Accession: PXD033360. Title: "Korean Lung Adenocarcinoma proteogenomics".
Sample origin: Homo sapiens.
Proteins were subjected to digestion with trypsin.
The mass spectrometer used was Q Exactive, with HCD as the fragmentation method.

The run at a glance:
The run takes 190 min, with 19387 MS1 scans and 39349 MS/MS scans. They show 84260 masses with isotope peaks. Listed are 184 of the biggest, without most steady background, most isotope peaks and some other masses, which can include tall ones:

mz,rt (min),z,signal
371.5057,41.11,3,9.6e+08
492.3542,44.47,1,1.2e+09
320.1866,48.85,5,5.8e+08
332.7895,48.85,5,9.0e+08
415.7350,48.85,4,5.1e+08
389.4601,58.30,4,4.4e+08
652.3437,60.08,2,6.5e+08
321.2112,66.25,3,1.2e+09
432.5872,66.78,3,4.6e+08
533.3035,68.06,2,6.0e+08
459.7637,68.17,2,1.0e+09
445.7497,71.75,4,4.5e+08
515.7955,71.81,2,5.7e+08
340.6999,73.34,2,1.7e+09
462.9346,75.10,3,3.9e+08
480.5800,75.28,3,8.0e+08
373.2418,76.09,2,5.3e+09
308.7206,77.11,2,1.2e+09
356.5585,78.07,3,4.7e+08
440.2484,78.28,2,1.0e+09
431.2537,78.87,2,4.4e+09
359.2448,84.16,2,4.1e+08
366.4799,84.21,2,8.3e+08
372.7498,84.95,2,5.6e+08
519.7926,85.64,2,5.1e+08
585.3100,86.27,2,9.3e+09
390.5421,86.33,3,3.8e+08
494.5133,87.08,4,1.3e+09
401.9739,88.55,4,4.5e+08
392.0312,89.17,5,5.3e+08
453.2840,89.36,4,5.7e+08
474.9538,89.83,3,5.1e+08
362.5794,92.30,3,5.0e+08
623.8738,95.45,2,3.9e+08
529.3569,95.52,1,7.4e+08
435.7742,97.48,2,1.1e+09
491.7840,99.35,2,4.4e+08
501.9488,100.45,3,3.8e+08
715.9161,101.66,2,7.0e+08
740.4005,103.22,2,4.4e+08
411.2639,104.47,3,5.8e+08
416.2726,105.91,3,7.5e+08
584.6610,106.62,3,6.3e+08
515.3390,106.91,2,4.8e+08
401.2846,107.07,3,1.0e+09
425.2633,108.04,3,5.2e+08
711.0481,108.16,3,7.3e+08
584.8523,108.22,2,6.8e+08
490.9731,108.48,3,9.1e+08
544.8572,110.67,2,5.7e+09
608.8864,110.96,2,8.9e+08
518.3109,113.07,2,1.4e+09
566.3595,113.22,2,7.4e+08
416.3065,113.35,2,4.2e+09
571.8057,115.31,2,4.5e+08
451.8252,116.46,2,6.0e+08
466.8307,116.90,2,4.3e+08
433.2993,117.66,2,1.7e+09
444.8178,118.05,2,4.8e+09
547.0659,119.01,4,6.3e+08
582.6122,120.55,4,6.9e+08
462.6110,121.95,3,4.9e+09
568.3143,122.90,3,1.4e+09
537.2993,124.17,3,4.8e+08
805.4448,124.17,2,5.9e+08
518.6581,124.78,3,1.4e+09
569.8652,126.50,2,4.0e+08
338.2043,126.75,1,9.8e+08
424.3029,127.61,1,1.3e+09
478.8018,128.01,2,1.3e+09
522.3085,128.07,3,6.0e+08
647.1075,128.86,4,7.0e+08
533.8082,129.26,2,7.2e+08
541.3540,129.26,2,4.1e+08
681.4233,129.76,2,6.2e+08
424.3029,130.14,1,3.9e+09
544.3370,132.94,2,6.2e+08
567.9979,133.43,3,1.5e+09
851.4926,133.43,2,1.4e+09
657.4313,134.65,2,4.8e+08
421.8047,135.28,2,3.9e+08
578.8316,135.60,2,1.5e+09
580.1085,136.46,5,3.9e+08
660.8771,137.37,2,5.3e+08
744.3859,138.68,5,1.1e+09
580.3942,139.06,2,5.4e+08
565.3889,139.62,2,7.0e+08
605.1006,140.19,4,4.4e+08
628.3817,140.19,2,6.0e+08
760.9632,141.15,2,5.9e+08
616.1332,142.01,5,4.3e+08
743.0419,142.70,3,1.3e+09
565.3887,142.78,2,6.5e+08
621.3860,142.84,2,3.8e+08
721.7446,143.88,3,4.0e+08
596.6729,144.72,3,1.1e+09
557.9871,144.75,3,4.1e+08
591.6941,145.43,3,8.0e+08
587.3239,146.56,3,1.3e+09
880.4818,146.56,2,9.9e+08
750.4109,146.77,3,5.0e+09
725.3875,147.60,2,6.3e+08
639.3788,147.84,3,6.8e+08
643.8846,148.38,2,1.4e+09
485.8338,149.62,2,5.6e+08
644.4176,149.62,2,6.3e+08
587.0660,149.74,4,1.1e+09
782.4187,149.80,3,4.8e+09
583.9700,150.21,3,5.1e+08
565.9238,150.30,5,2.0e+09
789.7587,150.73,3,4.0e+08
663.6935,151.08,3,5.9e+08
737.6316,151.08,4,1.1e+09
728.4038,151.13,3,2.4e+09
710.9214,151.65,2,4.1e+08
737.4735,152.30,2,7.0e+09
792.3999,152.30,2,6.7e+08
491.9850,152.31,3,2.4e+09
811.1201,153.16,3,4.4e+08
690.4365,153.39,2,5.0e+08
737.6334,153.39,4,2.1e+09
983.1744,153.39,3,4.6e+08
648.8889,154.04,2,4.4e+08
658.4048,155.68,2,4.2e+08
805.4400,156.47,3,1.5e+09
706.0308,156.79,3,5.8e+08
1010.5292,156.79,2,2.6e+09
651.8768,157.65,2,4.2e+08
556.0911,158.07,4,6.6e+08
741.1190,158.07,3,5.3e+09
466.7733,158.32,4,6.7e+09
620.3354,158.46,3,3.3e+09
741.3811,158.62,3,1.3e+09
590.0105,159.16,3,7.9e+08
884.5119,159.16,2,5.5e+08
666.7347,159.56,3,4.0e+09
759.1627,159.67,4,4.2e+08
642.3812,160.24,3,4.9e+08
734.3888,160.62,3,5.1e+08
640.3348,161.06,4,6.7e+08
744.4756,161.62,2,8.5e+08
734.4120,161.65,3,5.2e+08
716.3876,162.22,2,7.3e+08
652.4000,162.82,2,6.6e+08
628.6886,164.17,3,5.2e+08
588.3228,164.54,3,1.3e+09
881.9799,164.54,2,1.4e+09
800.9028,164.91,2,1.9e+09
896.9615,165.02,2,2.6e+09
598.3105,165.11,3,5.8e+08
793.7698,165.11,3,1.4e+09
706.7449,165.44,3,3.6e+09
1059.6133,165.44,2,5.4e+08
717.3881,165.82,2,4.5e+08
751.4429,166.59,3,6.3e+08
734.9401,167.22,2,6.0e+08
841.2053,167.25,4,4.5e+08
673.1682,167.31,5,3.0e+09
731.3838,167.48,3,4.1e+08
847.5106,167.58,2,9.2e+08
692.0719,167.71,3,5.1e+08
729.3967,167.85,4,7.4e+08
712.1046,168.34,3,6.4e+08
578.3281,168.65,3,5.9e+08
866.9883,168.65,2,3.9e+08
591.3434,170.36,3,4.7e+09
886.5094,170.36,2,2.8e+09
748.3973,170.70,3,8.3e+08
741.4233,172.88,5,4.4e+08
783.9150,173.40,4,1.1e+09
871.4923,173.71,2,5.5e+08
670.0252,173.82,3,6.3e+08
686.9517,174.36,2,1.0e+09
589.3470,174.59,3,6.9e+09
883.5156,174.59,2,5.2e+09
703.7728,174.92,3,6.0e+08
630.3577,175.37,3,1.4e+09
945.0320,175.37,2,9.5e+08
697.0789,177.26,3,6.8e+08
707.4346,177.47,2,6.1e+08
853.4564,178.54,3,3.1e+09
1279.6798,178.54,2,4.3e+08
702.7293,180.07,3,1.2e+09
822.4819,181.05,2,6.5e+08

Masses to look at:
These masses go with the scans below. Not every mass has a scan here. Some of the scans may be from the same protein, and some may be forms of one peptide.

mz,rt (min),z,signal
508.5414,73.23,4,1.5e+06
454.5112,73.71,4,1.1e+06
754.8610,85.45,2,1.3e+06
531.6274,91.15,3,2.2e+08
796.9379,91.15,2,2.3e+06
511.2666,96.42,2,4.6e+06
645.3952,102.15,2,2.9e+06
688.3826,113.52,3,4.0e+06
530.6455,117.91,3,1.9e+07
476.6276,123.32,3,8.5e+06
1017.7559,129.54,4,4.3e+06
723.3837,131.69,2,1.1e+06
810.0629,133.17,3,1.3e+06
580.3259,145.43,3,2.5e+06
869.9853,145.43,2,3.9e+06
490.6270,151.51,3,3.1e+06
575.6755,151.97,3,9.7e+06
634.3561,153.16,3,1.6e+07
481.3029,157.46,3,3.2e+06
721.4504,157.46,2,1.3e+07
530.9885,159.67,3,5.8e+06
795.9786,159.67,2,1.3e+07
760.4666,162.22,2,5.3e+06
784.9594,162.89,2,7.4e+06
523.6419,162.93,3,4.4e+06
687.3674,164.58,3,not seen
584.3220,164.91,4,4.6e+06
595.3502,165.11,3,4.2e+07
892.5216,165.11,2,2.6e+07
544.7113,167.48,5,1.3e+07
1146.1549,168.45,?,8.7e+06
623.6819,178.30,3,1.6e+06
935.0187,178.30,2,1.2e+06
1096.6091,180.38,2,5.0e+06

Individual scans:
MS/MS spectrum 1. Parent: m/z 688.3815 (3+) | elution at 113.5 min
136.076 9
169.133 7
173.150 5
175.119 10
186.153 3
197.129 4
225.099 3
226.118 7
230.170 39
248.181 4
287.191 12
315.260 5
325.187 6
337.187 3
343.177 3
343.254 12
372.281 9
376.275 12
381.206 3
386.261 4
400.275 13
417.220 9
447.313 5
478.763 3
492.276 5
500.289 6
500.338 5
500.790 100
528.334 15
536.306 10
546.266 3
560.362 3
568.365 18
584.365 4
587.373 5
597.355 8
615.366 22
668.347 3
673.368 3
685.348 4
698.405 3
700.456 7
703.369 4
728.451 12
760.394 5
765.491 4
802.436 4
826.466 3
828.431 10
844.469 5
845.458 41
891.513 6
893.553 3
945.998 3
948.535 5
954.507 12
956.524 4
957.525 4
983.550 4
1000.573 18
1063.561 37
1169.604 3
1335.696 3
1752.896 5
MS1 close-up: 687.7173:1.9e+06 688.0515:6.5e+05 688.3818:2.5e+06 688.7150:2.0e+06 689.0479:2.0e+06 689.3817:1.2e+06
ID: (+229.16)-GIQSLYGDPK(+229.16)ENQR
ID confidence: 0.99
Peaks accounted for:
m/z 175.119: y1
m/z 417.220: y3
m/z 546.266: y4
m/z 1000.573: y6
m/z 500.790: y6^2
m/z 1335.696: y9
m/z 668.347: y9^2
m/z 287.191: b1
m/z 400.275: b2
m/z 528.334: b3
m/z 615.366: b4
m/z 728.451: b5
m/z 891.513: b6
m/z 948.535: b7
m/z 1063.561: b8
m/z 983.550: y6-NH3
m/z 492.276: y6-NH3^2
m/z 597.355: b4-H2O
m/z 372.281: a2
m/z 500.338: a3
m/z 587.373: a4
m/z 700.456: a5
m/z 698.405: PK(+229.16)EN internal
m/z 826.466: PK(+229.16)ENQ internal
m/z 136.076: imm Y
m/z 230.170: whole tag

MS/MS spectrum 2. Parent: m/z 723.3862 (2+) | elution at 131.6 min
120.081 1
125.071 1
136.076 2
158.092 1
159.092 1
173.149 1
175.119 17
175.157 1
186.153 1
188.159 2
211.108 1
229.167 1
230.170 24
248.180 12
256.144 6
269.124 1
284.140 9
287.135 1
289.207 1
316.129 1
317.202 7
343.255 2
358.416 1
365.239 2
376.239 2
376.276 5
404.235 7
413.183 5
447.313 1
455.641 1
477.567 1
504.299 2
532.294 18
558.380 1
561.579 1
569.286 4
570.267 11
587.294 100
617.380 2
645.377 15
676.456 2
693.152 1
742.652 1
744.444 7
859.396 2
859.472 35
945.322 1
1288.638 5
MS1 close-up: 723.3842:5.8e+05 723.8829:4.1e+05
ID: (+229.16)-SSQIVDPWER
ID confidence: 0.98
Peaks accounted for:
m/z 175.119: y1
m/z 587.294: y4
m/z 317.202: b1
m/z 404.235: b2
m/z 532.294: b3
m/z 645.377: b4
m/z 744.444: b5
m/z 859.472: b6
m/z 158.092: y1-NH3
m/z 287.135: y2-NH3
m/z 569.286: y4-H2O
m/z 570.267: y4-NH3
m/z 289.207: a1
m/z 376.239: a2
m/z 504.299: a3
m/z 617.380: a4
m/z 256.144: PW-CO internal
m/z 284.140: PW internal
m/z 316.129: WE internal
m/z 413.183: PWE internal
m/z 159.092: imm W
m/z 230.170: whole tag

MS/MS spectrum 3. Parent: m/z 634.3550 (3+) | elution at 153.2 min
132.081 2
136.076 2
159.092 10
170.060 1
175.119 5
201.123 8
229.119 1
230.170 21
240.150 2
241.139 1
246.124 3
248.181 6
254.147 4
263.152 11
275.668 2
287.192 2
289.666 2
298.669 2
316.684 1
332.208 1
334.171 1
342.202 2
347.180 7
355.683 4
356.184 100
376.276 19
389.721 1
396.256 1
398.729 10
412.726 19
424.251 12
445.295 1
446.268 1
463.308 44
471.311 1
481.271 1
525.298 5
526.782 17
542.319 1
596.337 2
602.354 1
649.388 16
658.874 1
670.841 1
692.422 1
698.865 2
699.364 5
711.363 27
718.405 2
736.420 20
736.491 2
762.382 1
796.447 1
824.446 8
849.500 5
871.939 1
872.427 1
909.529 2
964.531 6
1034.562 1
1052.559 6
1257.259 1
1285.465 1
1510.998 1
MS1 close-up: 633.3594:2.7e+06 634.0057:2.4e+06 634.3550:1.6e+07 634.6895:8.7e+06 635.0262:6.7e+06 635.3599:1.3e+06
ID: (+229.16)-GHTADLLDLSWSK(+229.16)
ID confidence: 0.99
Peaks accounted for:
m/z 376.276: y1
m/z 463.308: y2
m/z 649.388: y3
m/z 736.420: y4
m/z 849.500: y5
m/z 964.531: y6
m/z 287.192: b1
m/z 424.251: b2
m/z 525.298: b3
m/z 263.152: b3^2
m/z 596.337: b4
m/z 298.669: b4^2
m/z 711.363: b5
m/z 356.184: b5^2
m/z 824.446: b6
m/z 412.726: b6^2
m/z 1052.559: b8
m/z 526.782: b8^2
m/z 445.295: y2-H2O
m/z 316.684: y3-NH3^2
m/z 718.405: y4-H2O
m/z 254.147: b3-H2O^2
m/z 289.666: b4-H2O^2
m/z 347.180: b5-H2O^2
m/z 396.256: a2
m/z 796.447: a6
m/z 201.123: LS internal
m/z 229.119: DL internal
m/z 342.202: DLL internal
m/z 159.092: imm W
m/z 230.170: whole tag

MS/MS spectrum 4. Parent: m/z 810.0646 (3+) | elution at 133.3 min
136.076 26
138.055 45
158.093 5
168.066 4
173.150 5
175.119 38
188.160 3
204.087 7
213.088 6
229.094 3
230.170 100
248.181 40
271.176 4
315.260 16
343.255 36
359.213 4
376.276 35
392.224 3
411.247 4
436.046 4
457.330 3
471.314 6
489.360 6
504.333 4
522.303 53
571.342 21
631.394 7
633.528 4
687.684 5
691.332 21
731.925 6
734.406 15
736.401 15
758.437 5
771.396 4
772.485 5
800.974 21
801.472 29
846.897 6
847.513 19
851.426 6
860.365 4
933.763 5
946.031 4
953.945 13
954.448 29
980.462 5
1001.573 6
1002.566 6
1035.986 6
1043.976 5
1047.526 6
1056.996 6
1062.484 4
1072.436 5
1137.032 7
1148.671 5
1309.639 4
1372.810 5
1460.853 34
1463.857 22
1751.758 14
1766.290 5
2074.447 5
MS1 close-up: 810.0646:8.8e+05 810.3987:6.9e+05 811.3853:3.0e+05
ID: (+229.16)-INNYTPDMNREDVDYAIR
ID confidence: 0.99
Peaks accounted for:
m/z 175.119: y1
m/z 522.303: y4
m/z 736.401: y6
m/z 851.426: y7
m/z 980.462: y8
m/z 691.332: y11^2
m/z 343.255: b1
m/z 571.342: b3
m/z 734.406: b4
m/z 1047.526: b7
m/z 846.897: b12^2
m/z 953.945: b14^2
m/z 158.093: y1-NH3
m/z 271.176: y2-NH3
m/z 1062.484: b16-NH3^2
m/z 315.260: a1
m/z 136.076: imm Y
m/z 230.170: whole tag
m/z 954.448: b14^2 isotope

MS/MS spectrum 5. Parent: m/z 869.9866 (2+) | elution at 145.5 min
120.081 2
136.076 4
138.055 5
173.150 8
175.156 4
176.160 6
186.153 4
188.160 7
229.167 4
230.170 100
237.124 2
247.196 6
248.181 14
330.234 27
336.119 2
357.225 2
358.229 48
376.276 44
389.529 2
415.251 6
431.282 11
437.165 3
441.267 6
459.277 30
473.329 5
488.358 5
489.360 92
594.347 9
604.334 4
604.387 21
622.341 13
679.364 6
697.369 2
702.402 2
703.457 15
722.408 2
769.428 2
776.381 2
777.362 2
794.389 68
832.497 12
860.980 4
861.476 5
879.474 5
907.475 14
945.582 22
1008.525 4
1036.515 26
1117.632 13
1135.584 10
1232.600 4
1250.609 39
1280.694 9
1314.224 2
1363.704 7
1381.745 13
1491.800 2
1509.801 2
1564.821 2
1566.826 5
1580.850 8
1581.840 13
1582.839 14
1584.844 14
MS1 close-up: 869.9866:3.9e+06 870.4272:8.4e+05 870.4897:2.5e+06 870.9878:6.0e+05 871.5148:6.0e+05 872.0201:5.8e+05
ID: (+229.16)-QTYGDIEVDLK(+229.16)
ID confidence: 0.99
Peaks accounted for:
m/z 376.276: y1
m/z 489.360: y2
m/z 604.387: y3
m/z 703.457: y4
m/z 832.497: y5
m/z 945.582: y6
m/z 1117.632: y8
m/z 1280.694: y9
m/z 1381.745: y10
m/z 358.229: b1
m/z 459.277: b2
m/z 622.341: b3
m/z 679.364: b4
m/z 794.389: b5
m/z 907.475: b6
m/z 1036.515: b7
m/z 1135.584: b8
m/z 1250.609: b9
m/z 1363.704: b10
m/z 441.267: b2-H2O
m/z 604.334: b3-H2O
m/z 776.381: b5-H2O
m/z 777.362: b5-NH3
m/z 1232.600: b9-H2O
m/z 330.234: a1
m/z 431.282: a2
m/z 594.347: a3
m/z 879.474: a6
m/z 1008.525: a7
m/z 860.980: prec-H2O^2
m/z 861.476: prec-NH3^2
m/z 336.119: YGD internal
m/z 437.165: TYGD internal
m/z 136.076: imm Y
m/z 230.170: whole tag

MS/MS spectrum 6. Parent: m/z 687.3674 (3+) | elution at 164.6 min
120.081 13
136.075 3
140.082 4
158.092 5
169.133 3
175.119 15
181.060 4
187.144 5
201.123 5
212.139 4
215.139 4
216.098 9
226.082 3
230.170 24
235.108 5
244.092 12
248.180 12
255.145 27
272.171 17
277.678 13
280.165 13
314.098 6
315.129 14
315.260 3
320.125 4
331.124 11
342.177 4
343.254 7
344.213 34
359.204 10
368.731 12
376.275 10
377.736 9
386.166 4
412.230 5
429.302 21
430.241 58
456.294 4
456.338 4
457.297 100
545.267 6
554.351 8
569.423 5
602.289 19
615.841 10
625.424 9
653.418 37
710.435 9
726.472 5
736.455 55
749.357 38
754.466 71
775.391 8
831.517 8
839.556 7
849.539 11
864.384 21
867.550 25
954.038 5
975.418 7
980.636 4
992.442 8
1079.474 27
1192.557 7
ID: (+229.16)-NLPVTIISQDFGDASPR with an M+1 precursor
ID confidence: 0.90
Peaks accounted for:
m/z 175.119: y1
m/z 272.171: y2
m/z 359.204: y3
m/z 430.241: y4
m/z 545.267: y5
m/z 602.289: y6
m/z 749.357: y7
m/z 864.384: y8
m/z 992.442: y9
m/z 1079.474: y10
m/z 1192.557: y11
m/z 344.213: b1
m/z 457.297: b2
m/z 554.351: b3
m/z 653.418: b4
m/z 754.466: b5
m/z 867.550: b6
m/z 980.636: b7
m/z 158.092: y1-NH3
m/z 255.145: y2-NH3
m/z 342.177: y3-NH3
m/z 412.230: y4-H2O
m/z 975.418: y9-NH3
m/z 736.455: b5-H2O
m/z 849.539: b6-H2O
m/z 429.302: a2
m/z 625.424: a4
m/z 726.472: a5
m/z 839.556: a6
m/z 187.144: TI-CO internal
m/z 201.123: VT internal
m/z 215.139: TI internal
m/z 216.098: SQ internal
m/z 244.092: QD internal
m/z 320.125: DFG internal
m/z 331.124: SQD internal
m/z 120.081: imm F
m/z 230.170: whole tag

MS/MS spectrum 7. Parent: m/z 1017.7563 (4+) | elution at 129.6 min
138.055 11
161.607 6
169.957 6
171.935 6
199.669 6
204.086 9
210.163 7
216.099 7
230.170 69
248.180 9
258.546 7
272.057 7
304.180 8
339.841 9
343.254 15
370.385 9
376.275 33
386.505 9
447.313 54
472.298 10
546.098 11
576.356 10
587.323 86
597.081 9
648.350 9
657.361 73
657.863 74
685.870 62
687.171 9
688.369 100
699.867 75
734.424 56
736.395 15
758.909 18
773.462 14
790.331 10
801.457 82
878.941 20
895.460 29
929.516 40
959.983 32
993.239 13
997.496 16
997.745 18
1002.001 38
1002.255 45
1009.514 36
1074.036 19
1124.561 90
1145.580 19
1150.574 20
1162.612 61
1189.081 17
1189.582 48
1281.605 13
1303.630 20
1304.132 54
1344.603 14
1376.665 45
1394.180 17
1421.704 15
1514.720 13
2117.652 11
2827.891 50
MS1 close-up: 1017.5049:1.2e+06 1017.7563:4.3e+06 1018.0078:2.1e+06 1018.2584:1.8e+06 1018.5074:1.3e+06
ID: (+229.16)-IEDTIQSEM(+15.99)LGTQETEVEASRVPESEAEGTEAK(+229.16)
ID confidence: 0.99
Peaks accounted for:
m/z 376.275: y1
m/z 447.313: y2
m/z 576.356: y3
m/z 734.424: y5
m/z 1150.574: y9
m/z 1376.665: y11
m/z 895.460: y15^2
m/z 959.983: y16^2
m/z 1009.514: y17^2
m/z 1074.036: y18^2
m/z 1124.561: y19^2
m/z 1189.081: y20^2
m/z 1303.630: y22^2
m/z 343.254: b1
m/z 472.298: b2
m/z 587.323: b3
m/z 688.369: b4
m/z 801.457: b5
m/z 929.516: b6
m/z 1145.580: b8
m/z 773.462: a5
m/z 216.099: QS internal
m/z 230.170: whole tag
m/z 1304.132: y22^2 isotope

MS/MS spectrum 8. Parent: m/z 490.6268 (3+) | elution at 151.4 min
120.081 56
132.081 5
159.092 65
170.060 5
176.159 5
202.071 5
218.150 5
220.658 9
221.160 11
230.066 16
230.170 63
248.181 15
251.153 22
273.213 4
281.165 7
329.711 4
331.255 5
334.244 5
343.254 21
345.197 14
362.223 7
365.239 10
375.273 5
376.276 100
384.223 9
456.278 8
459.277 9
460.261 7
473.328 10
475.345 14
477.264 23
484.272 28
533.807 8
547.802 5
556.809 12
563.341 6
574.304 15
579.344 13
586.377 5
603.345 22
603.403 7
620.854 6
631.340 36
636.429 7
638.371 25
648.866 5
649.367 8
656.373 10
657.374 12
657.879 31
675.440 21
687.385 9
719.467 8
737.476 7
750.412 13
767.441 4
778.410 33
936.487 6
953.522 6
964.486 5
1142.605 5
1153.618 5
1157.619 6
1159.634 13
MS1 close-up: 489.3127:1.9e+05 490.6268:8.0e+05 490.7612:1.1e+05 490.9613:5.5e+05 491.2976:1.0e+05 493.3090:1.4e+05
ID: (+229.16)-DRFFWLK(+229.16)
ID confidence: 0.95
Peaks accounted for:
m/z 376.276: y1
m/z 675.440: y3
m/z 563.341: y6^2
m/z 345.197: b1
m/z 251.153: b2^2
m/z 547.802: b6^2
m/z 329.711: y3-NH3^2
m/z 484.272: b2-NH3
m/z 631.340: b3-NH3
m/z 778.410: b4-NH3
m/z 964.486: b5-NH3
m/z 120.081: imm F
m/z 159.092: imm W
m/z 230.170: whole tag

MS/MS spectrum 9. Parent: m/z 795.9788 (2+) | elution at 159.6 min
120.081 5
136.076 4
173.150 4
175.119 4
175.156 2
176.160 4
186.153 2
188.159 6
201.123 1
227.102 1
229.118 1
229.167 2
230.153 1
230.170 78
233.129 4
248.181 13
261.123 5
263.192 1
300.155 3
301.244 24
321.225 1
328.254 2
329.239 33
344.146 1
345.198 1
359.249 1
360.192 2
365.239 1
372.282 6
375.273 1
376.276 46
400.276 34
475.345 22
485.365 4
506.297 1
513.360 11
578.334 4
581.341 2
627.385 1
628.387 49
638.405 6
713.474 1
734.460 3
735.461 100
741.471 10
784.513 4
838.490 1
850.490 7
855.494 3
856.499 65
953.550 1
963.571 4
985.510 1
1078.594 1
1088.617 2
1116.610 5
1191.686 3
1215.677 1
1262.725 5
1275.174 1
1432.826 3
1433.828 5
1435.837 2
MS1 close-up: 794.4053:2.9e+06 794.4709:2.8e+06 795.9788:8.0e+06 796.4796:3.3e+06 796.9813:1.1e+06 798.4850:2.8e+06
ID: (+229.16)-VALDLDPYVK(+229.16)
ID confidence: 0.99
Peaks accounted for:
m/z 376.276: y1
m/z 475.345: y2
m/z 638.405: y3
m/z 735.461: y4
m/z 850.490: y5
m/z 963.571: y6
m/z 1078.594: y7
m/z 1191.686: y8
m/z 1262.725: y9
m/z 329.239: b1
m/z 400.276: b2
m/z 513.360: b3
m/z 628.387: b4
m/z 741.471: b5
m/z 856.499: b6
m/z 953.550: b7
m/z 1116.610: b8
m/z 1215.677: b9
m/z 359.249: y1-NH3
m/z 838.490: b6-H2O
m/z 301.244: a1
m/z 372.282: a2
m/z 485.365: a3
m/z 713.474: a5
m/z 1088.617: a8
m/z 201.123: LD-CO internal
m/z 229.118: LD internal
m/z 233.129: PY-CO internal
m/z 261.123: PY internal
m/z 300.155: ALD internal
m/z 344.146: DLD internal
m/z 360.192: PYV internal
m/z 136.076: imm Y
m/z 230.170: whole tag

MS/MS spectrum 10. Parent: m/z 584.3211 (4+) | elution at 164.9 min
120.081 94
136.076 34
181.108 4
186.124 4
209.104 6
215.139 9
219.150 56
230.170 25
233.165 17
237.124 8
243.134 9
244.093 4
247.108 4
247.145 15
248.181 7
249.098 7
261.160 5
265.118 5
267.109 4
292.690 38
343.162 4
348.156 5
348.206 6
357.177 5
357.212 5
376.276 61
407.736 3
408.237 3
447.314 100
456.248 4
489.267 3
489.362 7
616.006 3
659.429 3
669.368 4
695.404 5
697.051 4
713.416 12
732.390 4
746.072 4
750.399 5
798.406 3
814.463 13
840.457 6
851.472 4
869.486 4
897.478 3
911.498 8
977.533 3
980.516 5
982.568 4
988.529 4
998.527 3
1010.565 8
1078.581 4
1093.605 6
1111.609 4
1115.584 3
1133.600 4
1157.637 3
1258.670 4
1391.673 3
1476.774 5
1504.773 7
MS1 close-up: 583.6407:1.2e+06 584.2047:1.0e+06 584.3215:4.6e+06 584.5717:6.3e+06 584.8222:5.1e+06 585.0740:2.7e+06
ID: VFLENVIRDAVTYTEHAK(+229.16)
ID confidence: 0.99
Peaks accounted for:
m/z 376.276: y1
m/z 447.314: y2
m/z 292.690: y3^2
m/z 713.416: y4
m/z 357.212: y4^2
m/z 814.463: y5
m/z 407.736: y5^2
m/z 977.533: y6
m/z 1078.581: y7
m/z 616.006: y14^3
m/z 247.145: b2
m/z 489.267: b4
m/z 1157.637: b10
m/z 695.404: y4-H2O
m/z 348.206: y4-H2O^2
m/z 219.150: a2
m/z 181.108: HA-CO internal
m/z 209.104: HA internal
m/z 215.139: LE-CO internal
m/z 233.165: FL-CO internal
m/z 237.124: TY-CO internal
m/z 243.134: LE internal
m/z 244.093: EN internal
m/z 247.108: TY-H2O internal
m/z 249.098: EH-H2O internal
m/z 261.160: FL internal
m/z 265.118: TY internal
m/z 267.109: EH internal
m/z 343.162: ENV internal
m/z 357.177: LEN internal
m/z 456.248: LENV internal
m/z 120.081: imm F
m/z 136.076: imm Y
m/z 230.170: whole tag

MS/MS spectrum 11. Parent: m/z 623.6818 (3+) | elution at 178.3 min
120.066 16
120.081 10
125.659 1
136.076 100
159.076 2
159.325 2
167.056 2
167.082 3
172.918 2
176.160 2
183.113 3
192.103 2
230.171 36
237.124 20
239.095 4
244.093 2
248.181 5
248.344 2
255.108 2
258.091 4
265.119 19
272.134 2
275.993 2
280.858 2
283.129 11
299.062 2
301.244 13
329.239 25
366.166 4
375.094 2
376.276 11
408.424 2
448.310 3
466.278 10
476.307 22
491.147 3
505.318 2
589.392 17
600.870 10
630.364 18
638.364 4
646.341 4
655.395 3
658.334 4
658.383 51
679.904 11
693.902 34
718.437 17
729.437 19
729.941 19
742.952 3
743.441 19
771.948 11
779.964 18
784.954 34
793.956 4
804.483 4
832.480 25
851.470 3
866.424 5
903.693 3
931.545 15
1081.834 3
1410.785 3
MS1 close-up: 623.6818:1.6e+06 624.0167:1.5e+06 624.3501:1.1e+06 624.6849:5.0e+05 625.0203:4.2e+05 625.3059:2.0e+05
ID: (+229.16)-VFLENVIRDAVTYT
ID confidence: 0.99
Peaks accounted for:
m/z 120.066: y1
m/z 283.129: y2
m/z 329.239: b1
m/z 476.307: b2
m/z 589.392: b3
m/z 718.437: b4
m/z 832.480: b5
m/z 931.545: b6
m/z 600.870: b8^2
m/z 658.383: b9^2
m/z 693.902: b10^2
m/z 743.441: b11^2
m/z 793.956: b12^2
m/z 265.119: y2-H2O
m/z 366.166: y3-H2O
m/z 784.954: b12-H2O^2
m/z 301.244: a1
m/z 448.310: a2
m/z 804.483: a5
m/z 244.093: EN internal
m/z 272.134: RD internal
m/z 120.081: imm F
m/z 136.076: imm Y
m/z 230.171: whole tag

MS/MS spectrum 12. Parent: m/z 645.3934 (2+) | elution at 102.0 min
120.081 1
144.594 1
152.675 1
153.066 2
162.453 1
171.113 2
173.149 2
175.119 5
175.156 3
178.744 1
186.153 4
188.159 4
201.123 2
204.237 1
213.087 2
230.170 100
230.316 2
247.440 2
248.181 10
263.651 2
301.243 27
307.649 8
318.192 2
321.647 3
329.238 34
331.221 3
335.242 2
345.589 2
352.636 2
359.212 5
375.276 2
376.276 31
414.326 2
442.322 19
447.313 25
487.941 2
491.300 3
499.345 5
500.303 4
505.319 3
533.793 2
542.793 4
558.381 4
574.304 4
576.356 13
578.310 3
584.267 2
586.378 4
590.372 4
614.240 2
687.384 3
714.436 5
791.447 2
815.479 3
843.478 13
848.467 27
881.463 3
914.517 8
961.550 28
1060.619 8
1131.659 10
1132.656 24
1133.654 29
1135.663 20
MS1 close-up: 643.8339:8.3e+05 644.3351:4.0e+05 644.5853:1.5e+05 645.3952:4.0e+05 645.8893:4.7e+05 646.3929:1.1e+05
ID: (+229.16)-VLGSQEAK(+229.16)
ID confidence: 0.99
Peaks accounted for:
m/z 376.276: y1
m/z 447.313: y2
m/z 576.356: y3
m/z 791.447: y5
m/z 848.467: y6
m/z 961.550: y7
m/z 329.238: b1
m/z 442.322: b2
m/z 499.345: b3
m/z 586.378: b4
m/z 714.436: b5
m/z 843.478: b6
m/z 914.517: b7
m/z 687.384: y4-NH3
m/z 301.243: a1
m/z 414.326: a2
m/z 558.381: a4
m/z 815.479: a6
m/z 171.113: LG internal
m/z 230.170: whole tag

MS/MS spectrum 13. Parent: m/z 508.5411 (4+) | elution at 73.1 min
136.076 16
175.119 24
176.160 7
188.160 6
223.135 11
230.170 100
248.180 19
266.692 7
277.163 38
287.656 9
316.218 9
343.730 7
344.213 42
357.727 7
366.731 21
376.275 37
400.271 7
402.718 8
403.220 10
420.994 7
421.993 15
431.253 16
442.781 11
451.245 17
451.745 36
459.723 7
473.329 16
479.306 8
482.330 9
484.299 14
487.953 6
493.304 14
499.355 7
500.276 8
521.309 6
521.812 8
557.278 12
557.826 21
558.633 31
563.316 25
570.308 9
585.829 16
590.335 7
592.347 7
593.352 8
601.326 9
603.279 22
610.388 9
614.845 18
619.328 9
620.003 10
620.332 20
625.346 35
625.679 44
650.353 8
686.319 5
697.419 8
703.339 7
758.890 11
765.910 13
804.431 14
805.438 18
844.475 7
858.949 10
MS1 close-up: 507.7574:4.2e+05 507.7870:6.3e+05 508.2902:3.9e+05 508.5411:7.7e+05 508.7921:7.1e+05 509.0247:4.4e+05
ID: (+229.16)-NPENK(+229.16)EEAERK(+229.16)
ID confidence: 0.99
Peaks accounted for:
m/z 376.275: y1
m/z 266.692: y2^2
m/z 366.731: y4^2
m/z 431.253: y5^2
m/z 487.953: y8^3
m/z 844.475: y10^2
m/z 563.316: y10^3
m/z 344.213: b1
m/z 570.308: b3
m/z 521.309: b5^2
m/z 585.829: b6^2
m/z 650.353: b7^2
m/z 357.727: y4-H2O^2
m/z 316.218: a1
m/z 230.170: whole tag
m/z 521.812: b5^2 isotope

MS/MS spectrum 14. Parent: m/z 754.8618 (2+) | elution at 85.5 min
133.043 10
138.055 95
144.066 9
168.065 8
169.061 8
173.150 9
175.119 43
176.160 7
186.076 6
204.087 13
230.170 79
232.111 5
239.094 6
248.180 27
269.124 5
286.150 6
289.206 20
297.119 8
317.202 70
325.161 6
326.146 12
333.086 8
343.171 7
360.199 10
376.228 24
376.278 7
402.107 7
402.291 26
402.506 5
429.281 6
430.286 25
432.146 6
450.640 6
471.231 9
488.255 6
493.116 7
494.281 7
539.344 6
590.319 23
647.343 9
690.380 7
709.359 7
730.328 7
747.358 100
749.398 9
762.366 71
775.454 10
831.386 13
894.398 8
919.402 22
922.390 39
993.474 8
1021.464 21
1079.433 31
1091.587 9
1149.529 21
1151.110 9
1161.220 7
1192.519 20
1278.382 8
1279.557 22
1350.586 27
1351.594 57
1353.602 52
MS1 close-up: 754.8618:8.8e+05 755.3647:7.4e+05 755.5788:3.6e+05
ID: (+229.16)-SIC(+57.02)GDC(+57.02)VQGQR
ID confidence: 0.99
Peaks accounted for:
m/z 175.119: y1
m/z 360.199: y3
m/z 488.255: y4
m/z 747.358: y6
m/z 919.402: y8
m/z 1079.433: y9
m/z 1192.519: y10
m/z 317.202: b1
m/z 430.286: b2
m/z 590.319: b3
m/z 647.343: b4
m/z 762.366: b5
m/z 922.390: b6
m/z 1021.464: b7
m/z 1149.529: b8
m/z 286.150: y2-NH3
m/z 343.171: y3-NH3
m/z 471.231: y4-NH3
m/z 730.328: y6-NH3
m/z 289.206: a1
m/z 402.291: a2
m/z 894.398: a6
m/z 993.474: a7
m/z 333.086: C(+57.02)GD internal
m/z 493.116: C(+57.02)GDC(+57.02) internal
m/z 133.043: imm C(cam)
m/z 230.170: whole tag

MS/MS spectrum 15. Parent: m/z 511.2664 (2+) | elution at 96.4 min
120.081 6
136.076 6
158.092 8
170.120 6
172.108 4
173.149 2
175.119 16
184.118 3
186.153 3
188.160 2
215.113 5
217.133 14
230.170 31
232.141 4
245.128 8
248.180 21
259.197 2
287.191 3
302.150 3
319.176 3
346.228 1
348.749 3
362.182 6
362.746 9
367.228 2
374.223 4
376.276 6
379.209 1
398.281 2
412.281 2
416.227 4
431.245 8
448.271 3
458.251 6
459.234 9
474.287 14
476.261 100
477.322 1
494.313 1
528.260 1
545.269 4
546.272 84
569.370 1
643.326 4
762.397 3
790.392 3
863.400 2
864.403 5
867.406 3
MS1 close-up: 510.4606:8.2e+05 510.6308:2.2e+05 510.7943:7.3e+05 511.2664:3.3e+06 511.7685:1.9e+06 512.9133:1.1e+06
ID: (+229.16)-GSGDPFGR
ID confidence: 0.99
Peaks accounted for:
m/z 175.119: y1
m/z 232.141: y2
m/z 379.209: y3
m/z 476.261: y4
m/z 287.191: b1
m/z 374.223: b2
m/z 431.245: b3
m/z 546.272: b4
m/z 643.326: b5
m/z 790.392: b6
m/z 158.092: y1-NH3
m/z 215.113: y2-NH3
m/z 362.182: y3-NH3
m/z 458.251: y4-H2O
m/z 459.234: y4-NH3
m/z 528.260: b4-H2O
m/z 259.197: a1
m/z 346.228: a2
m/z 762.397: a6
m/z 217.133: PF-CO internal
m/z 245.128: PF internal
m/z 302.150: PFG internal
m/z 120.081: imm F
m/z 230.170: whole tag

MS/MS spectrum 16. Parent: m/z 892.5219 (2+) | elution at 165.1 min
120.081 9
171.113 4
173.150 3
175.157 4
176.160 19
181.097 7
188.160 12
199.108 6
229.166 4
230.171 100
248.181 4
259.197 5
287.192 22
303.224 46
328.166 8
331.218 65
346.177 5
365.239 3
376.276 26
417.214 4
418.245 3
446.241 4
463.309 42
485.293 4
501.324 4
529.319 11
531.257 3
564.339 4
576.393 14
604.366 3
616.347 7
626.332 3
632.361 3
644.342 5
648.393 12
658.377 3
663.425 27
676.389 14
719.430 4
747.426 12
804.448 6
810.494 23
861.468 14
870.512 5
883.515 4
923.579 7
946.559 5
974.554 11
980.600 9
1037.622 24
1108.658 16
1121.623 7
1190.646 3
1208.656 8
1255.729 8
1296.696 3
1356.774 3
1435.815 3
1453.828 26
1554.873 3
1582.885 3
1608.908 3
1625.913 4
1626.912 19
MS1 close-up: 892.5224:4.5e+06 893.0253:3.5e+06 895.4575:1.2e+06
ID: (+229.16)-TPTFAGGLFSISK(+229.16)
ID confidence: 0.99
Peaks accounted for:
m/z 376.276: y1
m/z 463.309: y2
m/z 576.393: y3
m/z 663.425: y4
m/z 810.494: y5
m/z 923.579: y6
m/z 980.600: y7
m/z 1037.622: y8
m/z 1108.658: y9
m/z 1255.729: y10
m/z 1356.774: y11
m/z 1453.828: y12
m/z 331.218: b1
m/z 529.319: b3
m/z 676.389: b4
m/z 747.426: b5
m/z 804.448: b6
m/z 861.468: b7
m/z 974.554: b8
m/z 1121.623: b9
m/z 1208.656: b10
m/z 1435.815: y12-H2O
m/z 658.377: b4-H2O
m/z 1190.646: b10-H2O
m/z 303.224: a1
m/z 501.324: a3
m/z 648.393: a4
m/z 719.430: a5
m/z 946.559: a8
m/z 883.515: prec-H2O^2
m/z 171.113: GL internal
m/z 181.097: PT-H2O internal
m/z 199.108: PT internal
m/z 328.166: PTF-H2O internal
m/z 346.177: PTF internal
m/z 417.214: PTFA internal
m/z 531.257: PTFAGG internal
m/z 120.081: imm F
m/z 230.171: whole tag

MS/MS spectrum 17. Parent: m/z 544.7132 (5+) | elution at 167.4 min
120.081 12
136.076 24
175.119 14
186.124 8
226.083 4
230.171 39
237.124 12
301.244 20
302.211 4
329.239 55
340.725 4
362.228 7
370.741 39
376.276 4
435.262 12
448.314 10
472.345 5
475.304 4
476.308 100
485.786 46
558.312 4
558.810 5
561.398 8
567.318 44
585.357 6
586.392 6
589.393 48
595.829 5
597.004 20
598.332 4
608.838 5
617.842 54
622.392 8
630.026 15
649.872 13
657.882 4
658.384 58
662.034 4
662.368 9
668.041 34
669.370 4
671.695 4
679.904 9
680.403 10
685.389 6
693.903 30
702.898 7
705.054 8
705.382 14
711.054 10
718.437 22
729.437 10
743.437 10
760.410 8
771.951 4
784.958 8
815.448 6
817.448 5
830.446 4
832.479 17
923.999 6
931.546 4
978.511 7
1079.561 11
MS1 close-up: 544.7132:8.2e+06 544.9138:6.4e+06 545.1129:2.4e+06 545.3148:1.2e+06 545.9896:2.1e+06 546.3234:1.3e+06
Relative to scan 11, the neutral mass is about 850.51 Da heavier. Recurring here: that scan's b2, b3, b4, b5, b6, b9^2, b10^2 and b11^2.
ID: (+229.16)-VFLENVIRDAVTYTEHAK(+229.16)R
ID confidence: 0.99
Peaks accounted for:
m/z 175.119: y1
m/z 302.211: y3^2
m/z 370.741: y4^2
m/z 435.262: y5^2
m/z 485.786: y6^2
m/z 567.318: y7^2
m/z 617.842: y8^2
m/z 702.898: y10^2
m/z 760.410: y11^2
m/z 597.004: y13^3
m/z 630.026: y14^3
m/z 668.041: y15^3
m/z 711.054: y16^3
m/z 329.239: b1
m/z 476.308: b2
m/z 589.393: b3
m/z 718.437: b4
m/z 832.479: b5
m/z 931.546: b6
m/z 658.384: b9^2
m/z 693.903: b10^2
m/z 743.437: b11^2
m/z 586.392: y3-NH3
m/z 362.228: y4-NH3^2
m/z 558.312: y7-H2O^2
m/z 558.810: y7-NH3^2
m/z 608.838: y8-H2O^2
m/z 815.448: b5-NH3
m/z 649.872: b9-NH3^2
m/z 685.389: b10-NH3^2
m/z 784.958: b12-H2O^2
m/z 301.244: a1
m/z 448.314: a2
m/z 561.398: a3
m/z 120.081: imm F
m/z 136.076: imm Y
m/z 230.171: whole tag

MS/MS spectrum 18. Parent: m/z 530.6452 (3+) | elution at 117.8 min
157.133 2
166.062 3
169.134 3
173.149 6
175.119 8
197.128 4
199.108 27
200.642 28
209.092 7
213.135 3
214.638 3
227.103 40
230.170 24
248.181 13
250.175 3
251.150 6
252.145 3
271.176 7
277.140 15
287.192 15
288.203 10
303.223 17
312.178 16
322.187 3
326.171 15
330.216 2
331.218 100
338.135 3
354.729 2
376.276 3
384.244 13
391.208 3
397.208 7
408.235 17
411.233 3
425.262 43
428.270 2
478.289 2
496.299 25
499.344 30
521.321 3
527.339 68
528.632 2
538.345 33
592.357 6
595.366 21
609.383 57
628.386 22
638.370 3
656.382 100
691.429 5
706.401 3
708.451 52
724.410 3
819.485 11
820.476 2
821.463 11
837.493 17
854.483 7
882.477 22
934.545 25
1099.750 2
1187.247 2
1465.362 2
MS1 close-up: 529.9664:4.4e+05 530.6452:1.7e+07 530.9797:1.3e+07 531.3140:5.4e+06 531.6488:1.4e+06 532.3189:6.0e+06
ID: (+229.16)-TPVEPEVAIHRI
ID confidence: 0.99
Peaks accounted for:
m/z 288.203: y2
m/z 425.262: y3
m/z 213.135: y3^2
m/z 538.345: y4
m/z 609.383: y5
m/z 708.451: y6
m/z 354.729: y6^2
m/z 837.493: y7
m/z 934.545: y8
m/z 331.218: b1
m/z 428.270: b2
m/z 527.339: b3
m/z 656.382: b4
m/z 882.477: b6
m/z 271.176: y2-NH3
m/z 408.235: y3-NH3
m/z 521.321: y4-NH3
m/z 592.357: y5-NH3
m/z 691.429: y6-NH3
m/z 819.485: y7-H2O
m/z 638.370: b4-H2O
m/z 303.223: a1
m/z 499.344: a3
m/z 628.386: a4
m/z 854.483: a6
m/z 169.134: PV-CO internal
m/z 197.128: PV internal
m/z 199.108: EP-CO internal
m/z 209.092: EP-H2O internal
m/z 227.103: EP internal
m/z 251.150: IH internal
m/z 322.187: AIH internal
m/z 326.171: PVE internal
m/z 397.208: PEVA internal
m/z 478.289: AIHR internal
m/z 230.170: whole tag

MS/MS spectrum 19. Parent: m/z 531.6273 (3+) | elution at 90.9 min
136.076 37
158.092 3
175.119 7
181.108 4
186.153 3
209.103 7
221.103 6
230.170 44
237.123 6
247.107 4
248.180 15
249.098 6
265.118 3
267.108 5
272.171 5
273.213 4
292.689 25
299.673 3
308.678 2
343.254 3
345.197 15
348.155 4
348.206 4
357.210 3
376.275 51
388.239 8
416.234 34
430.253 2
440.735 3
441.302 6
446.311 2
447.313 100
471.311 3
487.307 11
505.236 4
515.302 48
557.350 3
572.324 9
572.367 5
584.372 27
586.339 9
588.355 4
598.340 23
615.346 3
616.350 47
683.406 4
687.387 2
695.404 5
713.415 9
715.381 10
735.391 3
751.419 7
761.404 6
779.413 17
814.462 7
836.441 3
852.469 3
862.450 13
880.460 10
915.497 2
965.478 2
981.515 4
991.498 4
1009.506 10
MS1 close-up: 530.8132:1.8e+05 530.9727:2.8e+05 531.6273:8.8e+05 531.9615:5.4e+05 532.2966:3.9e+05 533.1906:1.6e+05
Relative to scan 10, this peptide measures about 741.40 Da lighter. The peaks in common include that scan's y1, y2, y3^2, y4, y4^2 and y5. Shifted by that mass: that scan's b10 to 416.234 (b2 here).
ID: (+229.16)-DAVTYTEHAK(+229.16)
ID confidence: 0.99
Peaks accounted for:
m/z 376.275: y1
m/z 447.313: y2
m/z 584.372: y3
m/z 292.689: y3^2
m/z 713.415: y4
m/z 357.210: y4^2
m/z 814.462: y5
m/z 345.197: b1
m/z 416.234: b2
m/z 515.302: b3
m/z 616.350: b4
m/z 779.413: b5
m/z 880.460: b6
m/z 1009.506: b7
m/z 695.404: y4-H2O
m/z 348.206: y4-H2O^2
m/z 598.340: b4-H2O
m/z 761.404: b5-H2O
m/z 862.450: b6-H2O
m/z 991.498: b7-H2O
m/z 388.239: a2
m/z 487.307: a3
m/z 588.355: a4
m/z 751.419: a5
m/z 852.469: a6
m/z 181.108: HA-CO internal
m/z 209.103: HA internal
m/z 237.123: TY-CO internal
m/z 247.107: TY-H2O internal
m/z 249.098: EH-H2O internal
m/z 265.118: TY internal
m/z 267.108: EH internal
m/z 136.076: imm Y
m/z 230.170: whole tag

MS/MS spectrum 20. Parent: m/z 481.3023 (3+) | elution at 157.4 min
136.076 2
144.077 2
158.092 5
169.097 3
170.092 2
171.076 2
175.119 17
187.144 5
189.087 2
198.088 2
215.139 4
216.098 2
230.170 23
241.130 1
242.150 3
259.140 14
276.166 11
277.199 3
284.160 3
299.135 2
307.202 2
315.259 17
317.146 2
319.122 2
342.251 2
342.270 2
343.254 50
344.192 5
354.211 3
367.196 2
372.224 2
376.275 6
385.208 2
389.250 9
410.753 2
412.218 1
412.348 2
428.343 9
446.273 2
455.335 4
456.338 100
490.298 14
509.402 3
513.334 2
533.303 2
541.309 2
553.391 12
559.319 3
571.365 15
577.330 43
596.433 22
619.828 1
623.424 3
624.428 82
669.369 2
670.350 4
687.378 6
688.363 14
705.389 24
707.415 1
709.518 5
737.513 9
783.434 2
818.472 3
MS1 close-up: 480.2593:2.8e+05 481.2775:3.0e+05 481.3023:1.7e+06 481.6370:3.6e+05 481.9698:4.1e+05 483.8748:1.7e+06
ID: (+229.16)-LLPALQSTITR
ID confidence: 0.99
Peaks accounted for:
m/z 175.119: y1
m/z 276.166: y2
m/z 389.250: y3
m/z 490.298: y4
m/z 577.330: y5
m/z 705.389: y6
m/z 818.472: y7
m/z 343.254: b1
m/z 456.338: b2
m/z 553.391: b3
m/z 624.428: b4
m/z 737.513: b5
m/z 158.092: y1-NH3
m/z 259.140: y2-NH3
m/z 372.224: y3-NH3
m/z 559.319: y5-H2O
m/z 687.378: y6-H2O
m/z 688.363: y6-NH3
m/z 344.192: y6-H2O^2
m/z 315.259: a1
m/z 428.343: a2
m/z 596.433: a4
m/z 709.518: a5
m/z 169.097: PA internal
m/z 171.076: ST-H2O internal
m/z 187.144: TI-CO internal
m/z 189.087: ST internal
m/z 198.088: QS-H2O internal
m/z 215.139: TI internal
m/z 216.098: QS internal
m/z 242.150: LQ internal
m/z 299.135: QST-H2O internal
m/z 317.146: QST internal
m/z 230.170: whole tag

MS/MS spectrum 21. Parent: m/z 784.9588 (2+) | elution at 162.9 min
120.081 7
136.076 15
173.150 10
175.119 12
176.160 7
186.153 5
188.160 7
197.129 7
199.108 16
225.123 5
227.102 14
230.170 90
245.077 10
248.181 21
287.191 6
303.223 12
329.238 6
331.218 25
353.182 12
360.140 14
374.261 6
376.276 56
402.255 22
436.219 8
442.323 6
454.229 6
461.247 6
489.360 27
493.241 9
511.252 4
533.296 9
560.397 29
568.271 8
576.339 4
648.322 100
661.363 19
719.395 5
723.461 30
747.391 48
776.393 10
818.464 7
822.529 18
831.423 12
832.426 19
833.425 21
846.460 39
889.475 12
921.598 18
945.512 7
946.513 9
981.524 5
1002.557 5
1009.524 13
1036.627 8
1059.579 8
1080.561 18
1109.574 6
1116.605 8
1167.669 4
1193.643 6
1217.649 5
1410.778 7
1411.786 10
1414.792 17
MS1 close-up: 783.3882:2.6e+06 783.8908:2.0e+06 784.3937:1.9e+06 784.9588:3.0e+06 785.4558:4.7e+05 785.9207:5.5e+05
ID: (+229.16)-TAMDVVYALK(+229.16)
ID confidence: 0.99
Peaks accounted for:
m/z 376.276: y1
m/z 489.360: y2
m/z 560.397: y3
m/z 723.461: y4
m/z 822.529: y5
m/z 921.598: y6
m/z 1036.627: y7
m/z 1167.669: y8
m/z 331.218: b1
m/z 402.255: b2
m/z 533.296: b3
m/z 648.322: b4
m/z 747.391: b5
m/z 846.460: b6
m/z 1009.524: b7
m/z 1080.561: b8
m/z 1193.643: b9
m/z 303.223: a1
m/z 374.261: a2
m/z 719.395: a5
m/z 818.464: a6
m/z 981.524: a7
m/z 136.076: imm Y
m/z 230.170: whole tag

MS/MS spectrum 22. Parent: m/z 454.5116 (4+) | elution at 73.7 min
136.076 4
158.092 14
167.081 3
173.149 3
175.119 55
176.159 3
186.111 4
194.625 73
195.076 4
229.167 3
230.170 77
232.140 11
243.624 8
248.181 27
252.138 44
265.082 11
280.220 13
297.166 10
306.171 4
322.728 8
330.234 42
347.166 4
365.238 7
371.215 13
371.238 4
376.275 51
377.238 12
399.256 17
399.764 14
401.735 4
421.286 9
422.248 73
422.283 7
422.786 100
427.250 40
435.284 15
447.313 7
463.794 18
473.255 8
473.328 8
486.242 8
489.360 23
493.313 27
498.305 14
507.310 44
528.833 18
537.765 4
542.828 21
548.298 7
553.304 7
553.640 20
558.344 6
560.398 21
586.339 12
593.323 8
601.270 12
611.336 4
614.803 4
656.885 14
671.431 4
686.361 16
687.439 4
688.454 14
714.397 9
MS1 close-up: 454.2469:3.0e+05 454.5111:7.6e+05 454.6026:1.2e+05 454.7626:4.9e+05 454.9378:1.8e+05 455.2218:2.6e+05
ID: (+229.16)-K(+229.16)GPGAGSALDDGRR
ID confidence: 0.99
Peaks accounted for:
m/z 175.119: y1
m/z 194.625: y3^2
m/z 252.138: y4^2
m/z 537.765: y11^2
m/z 614.803: y13^2
m/z 322.728: b2^2
m/z 399.764: b4^2
m/z 435.284: b5^2
m/z 463.794: b6^2
m/z 507.310: b7^2
m/z 542.828: b8^2
m/z 656.885: b10^2
m/z 714.397: b11^2
m/z 158.092: y1-NH3
m/z 371.215: y3-NH3
m/z 186.111: y3-NH3^2
m/z 486.242: y4-NH3
m/z 243.624: y4-NH3^2
m/z 601.270: y5-NH3
m/z 498.305: b7-H2O^2
m/z 230.170: whole tag

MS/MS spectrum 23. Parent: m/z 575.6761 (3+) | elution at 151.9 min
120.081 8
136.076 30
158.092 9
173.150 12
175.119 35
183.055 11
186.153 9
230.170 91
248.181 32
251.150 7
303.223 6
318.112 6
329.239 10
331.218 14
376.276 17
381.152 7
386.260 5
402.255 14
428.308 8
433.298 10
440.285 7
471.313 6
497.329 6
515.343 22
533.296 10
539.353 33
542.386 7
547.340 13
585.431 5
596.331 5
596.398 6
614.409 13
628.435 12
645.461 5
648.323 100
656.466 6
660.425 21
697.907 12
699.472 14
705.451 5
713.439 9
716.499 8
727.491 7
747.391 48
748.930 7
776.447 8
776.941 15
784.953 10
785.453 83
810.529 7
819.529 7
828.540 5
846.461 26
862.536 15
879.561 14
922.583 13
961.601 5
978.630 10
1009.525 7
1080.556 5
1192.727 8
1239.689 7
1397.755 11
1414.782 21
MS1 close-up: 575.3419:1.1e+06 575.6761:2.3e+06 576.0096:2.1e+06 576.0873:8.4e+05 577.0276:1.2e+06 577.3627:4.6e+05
Against scan 21, the neutral mass is about 156.10 Da heavier. The peaks in common include scan 21's b1, b2, b3, b4, b5, b6, b7 and b8. Moved by the same mass: that scan's y2 to 645.461 (y3 here), y3 to 716.499 (y4 here), y4 to 879.561 (y5 here), y5 to 978.630 (y6 here), y7 to 1192.727 (y8 here).
ID: (+229.16)-TAMDVVYALK(+229.16)R
ID confidence: 0.99
Peaks accounted for:
m/z 175.119: y1
m/z 645.461: y3
m/z 716.499: y4
m/z 879.561: y5
m/z 440.285: y5^2
m/z 978.630: y6
m/z 539.353: y7^2
m/z 1192.727: y8
m/z 697.907: y10^2
m/z 331.218: b1
m/z 402.255: b2
m/z 533.296: b3
m/z 648.323: b4
m/z 747.391: b5
m/z 846.461: b6
m/z 1009.525: b7
m/z 1080.556: b8
m/z 158.092: y1-NH3
m/z 628.435: y3-NH3
m/z 699.472: y4-NH3
m/z 862.536: y5-NH3
m/z 961.601: y6-NH3
m/z 303.223: a1
m/z 318.112: AMD internal
m/z 542.386: ALK(+229.16) internal
m/z 705.451: YALK(+229.16) internal
m/z 136.076: imm Y
m/z 230.170: whole tag

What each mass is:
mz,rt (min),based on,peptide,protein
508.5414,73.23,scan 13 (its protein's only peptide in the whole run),(+229.16)-NPENK(+229.16)EEAERK(+229.16),DNAJB6 (or a close relative) (rests on one peptide)
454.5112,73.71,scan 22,(+229.16)-K(+229.16)GPGAGSALDDGRR,AP2A1
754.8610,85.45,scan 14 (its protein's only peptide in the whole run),(+229.16)-SIC(+57.02)GDC(+57.02)VQGQR,COL16A1 (rests on one peptide)
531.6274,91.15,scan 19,(+229.16)-DAVTYTEHAK(+229.16),H4C1
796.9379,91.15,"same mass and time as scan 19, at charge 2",(+229.16)-DAVTYTEHAK(+229.16),H4C1
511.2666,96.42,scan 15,(+229.16)-GSGDPFGR,EHBP1L1
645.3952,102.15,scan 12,(+229.16)-VLGSQEAK(+229.16),EHBP1L1
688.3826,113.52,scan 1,(+229.16)-GIQSLYGDPK(+229.16)ENQR,MMP12
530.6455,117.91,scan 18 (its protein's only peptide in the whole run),(+229.16)-TPVEPEVAIHRI,RPS20 (rests on one peptide)
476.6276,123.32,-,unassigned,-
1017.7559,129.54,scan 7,(+229.16)-IEDTIQSEM(+15.99)LGTQETEVEASRVPESEAEGTEAK(+229.16),EHBP1L1
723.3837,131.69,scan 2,(+229.16)-SSQIVDPWER,INTS10
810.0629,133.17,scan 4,(+229.16)-INNYTPDMNREDVDYAIR,MMP12
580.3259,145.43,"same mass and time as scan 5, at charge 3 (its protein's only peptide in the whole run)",(+229.16)-QTYGDIEVDLK(+229.16),PTPRC (rests on one peptide)
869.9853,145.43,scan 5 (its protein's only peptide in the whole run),(+229.16)-QTYGDIEVDLK(+229.16),PTPRC (rests on one peptide)
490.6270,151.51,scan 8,(+229.16)-DRFFWLK(+229.16),MMP12
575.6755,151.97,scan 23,(+229.16)-TAMDVVYALK(+229.16)R,H4C1
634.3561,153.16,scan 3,(+229.16)-GHTADLLDLSWSK(+229.16),WDR44
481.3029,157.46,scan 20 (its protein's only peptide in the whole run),(+229.16)-LLPALQSTITR,ALDH3B1 (or a close relative) (rests on one peptide)
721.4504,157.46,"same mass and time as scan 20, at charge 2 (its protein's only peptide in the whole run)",(+229.16)-LLPALQSTITR,ALDH3B1 (or a close relative) (rests on one peptide)
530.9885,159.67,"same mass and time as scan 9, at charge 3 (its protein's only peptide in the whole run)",(+229.16)-VALDLDPYVK(+229.16),SNAPIN (rests on one peptide)
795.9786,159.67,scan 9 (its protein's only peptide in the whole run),(+229.16)-VALDLDPYVK(+229.16),SNAPIN (rests on one peptide)
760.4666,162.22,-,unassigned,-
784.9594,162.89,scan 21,(+229.16)-TAMDVVYALK(+229.16),H4C1
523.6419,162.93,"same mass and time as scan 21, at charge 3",(+229.16)-TAMDVVYALK(+229.16),H4C1
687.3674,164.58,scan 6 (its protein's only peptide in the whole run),(+229.16)-NLPVTIISQDFGDASPR with an M+1 precursor,CARD11 (rests on one peptide)
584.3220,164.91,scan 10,VFLENVIRDAVTYTEHAK(+229.16),H4C1
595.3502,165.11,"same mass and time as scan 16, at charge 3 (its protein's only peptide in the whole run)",(+229.16)-TPTFAGGLFSISK(+229.16),GALNT3 (rests on one peptide)
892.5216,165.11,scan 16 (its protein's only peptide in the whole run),(+229.16)-TPTFAGGLFSISK(+229.16),GALNT3 (rests on one peptide)
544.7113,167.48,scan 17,(+229.16)-VFLENVIRDAVTYTEHAK(+229.16)R,H4C1
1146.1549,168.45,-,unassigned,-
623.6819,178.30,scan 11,(+229.16)-VFLENVIRDAVTYT,H4C1
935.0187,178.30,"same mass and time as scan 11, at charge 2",(+229.16)-VFLENVIRDAVTYT,H4C1
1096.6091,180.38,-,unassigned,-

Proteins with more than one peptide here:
- Scans 1, 4 and 8: 3 peptides of Macrophage metalloelastase (MMP12, P39900). These scans cover residues 118-135, 257-270 and 303-309 of its 470 residues.
- Scans 7, 12 and 15: 3 peptides of EH domain-binding protein 1-like protein 1 (EHBP1L1, Q8N3D4). These scans cover residues 366-373, 690-722 and 911-918 of its 1523 residues.
- Scans 10, 11, 17, 19, 21 and 23: 6 peptides of Histone H4 (H4C1, P62805). These scans cover residues 61-79 and 83-93 of its 103 residues.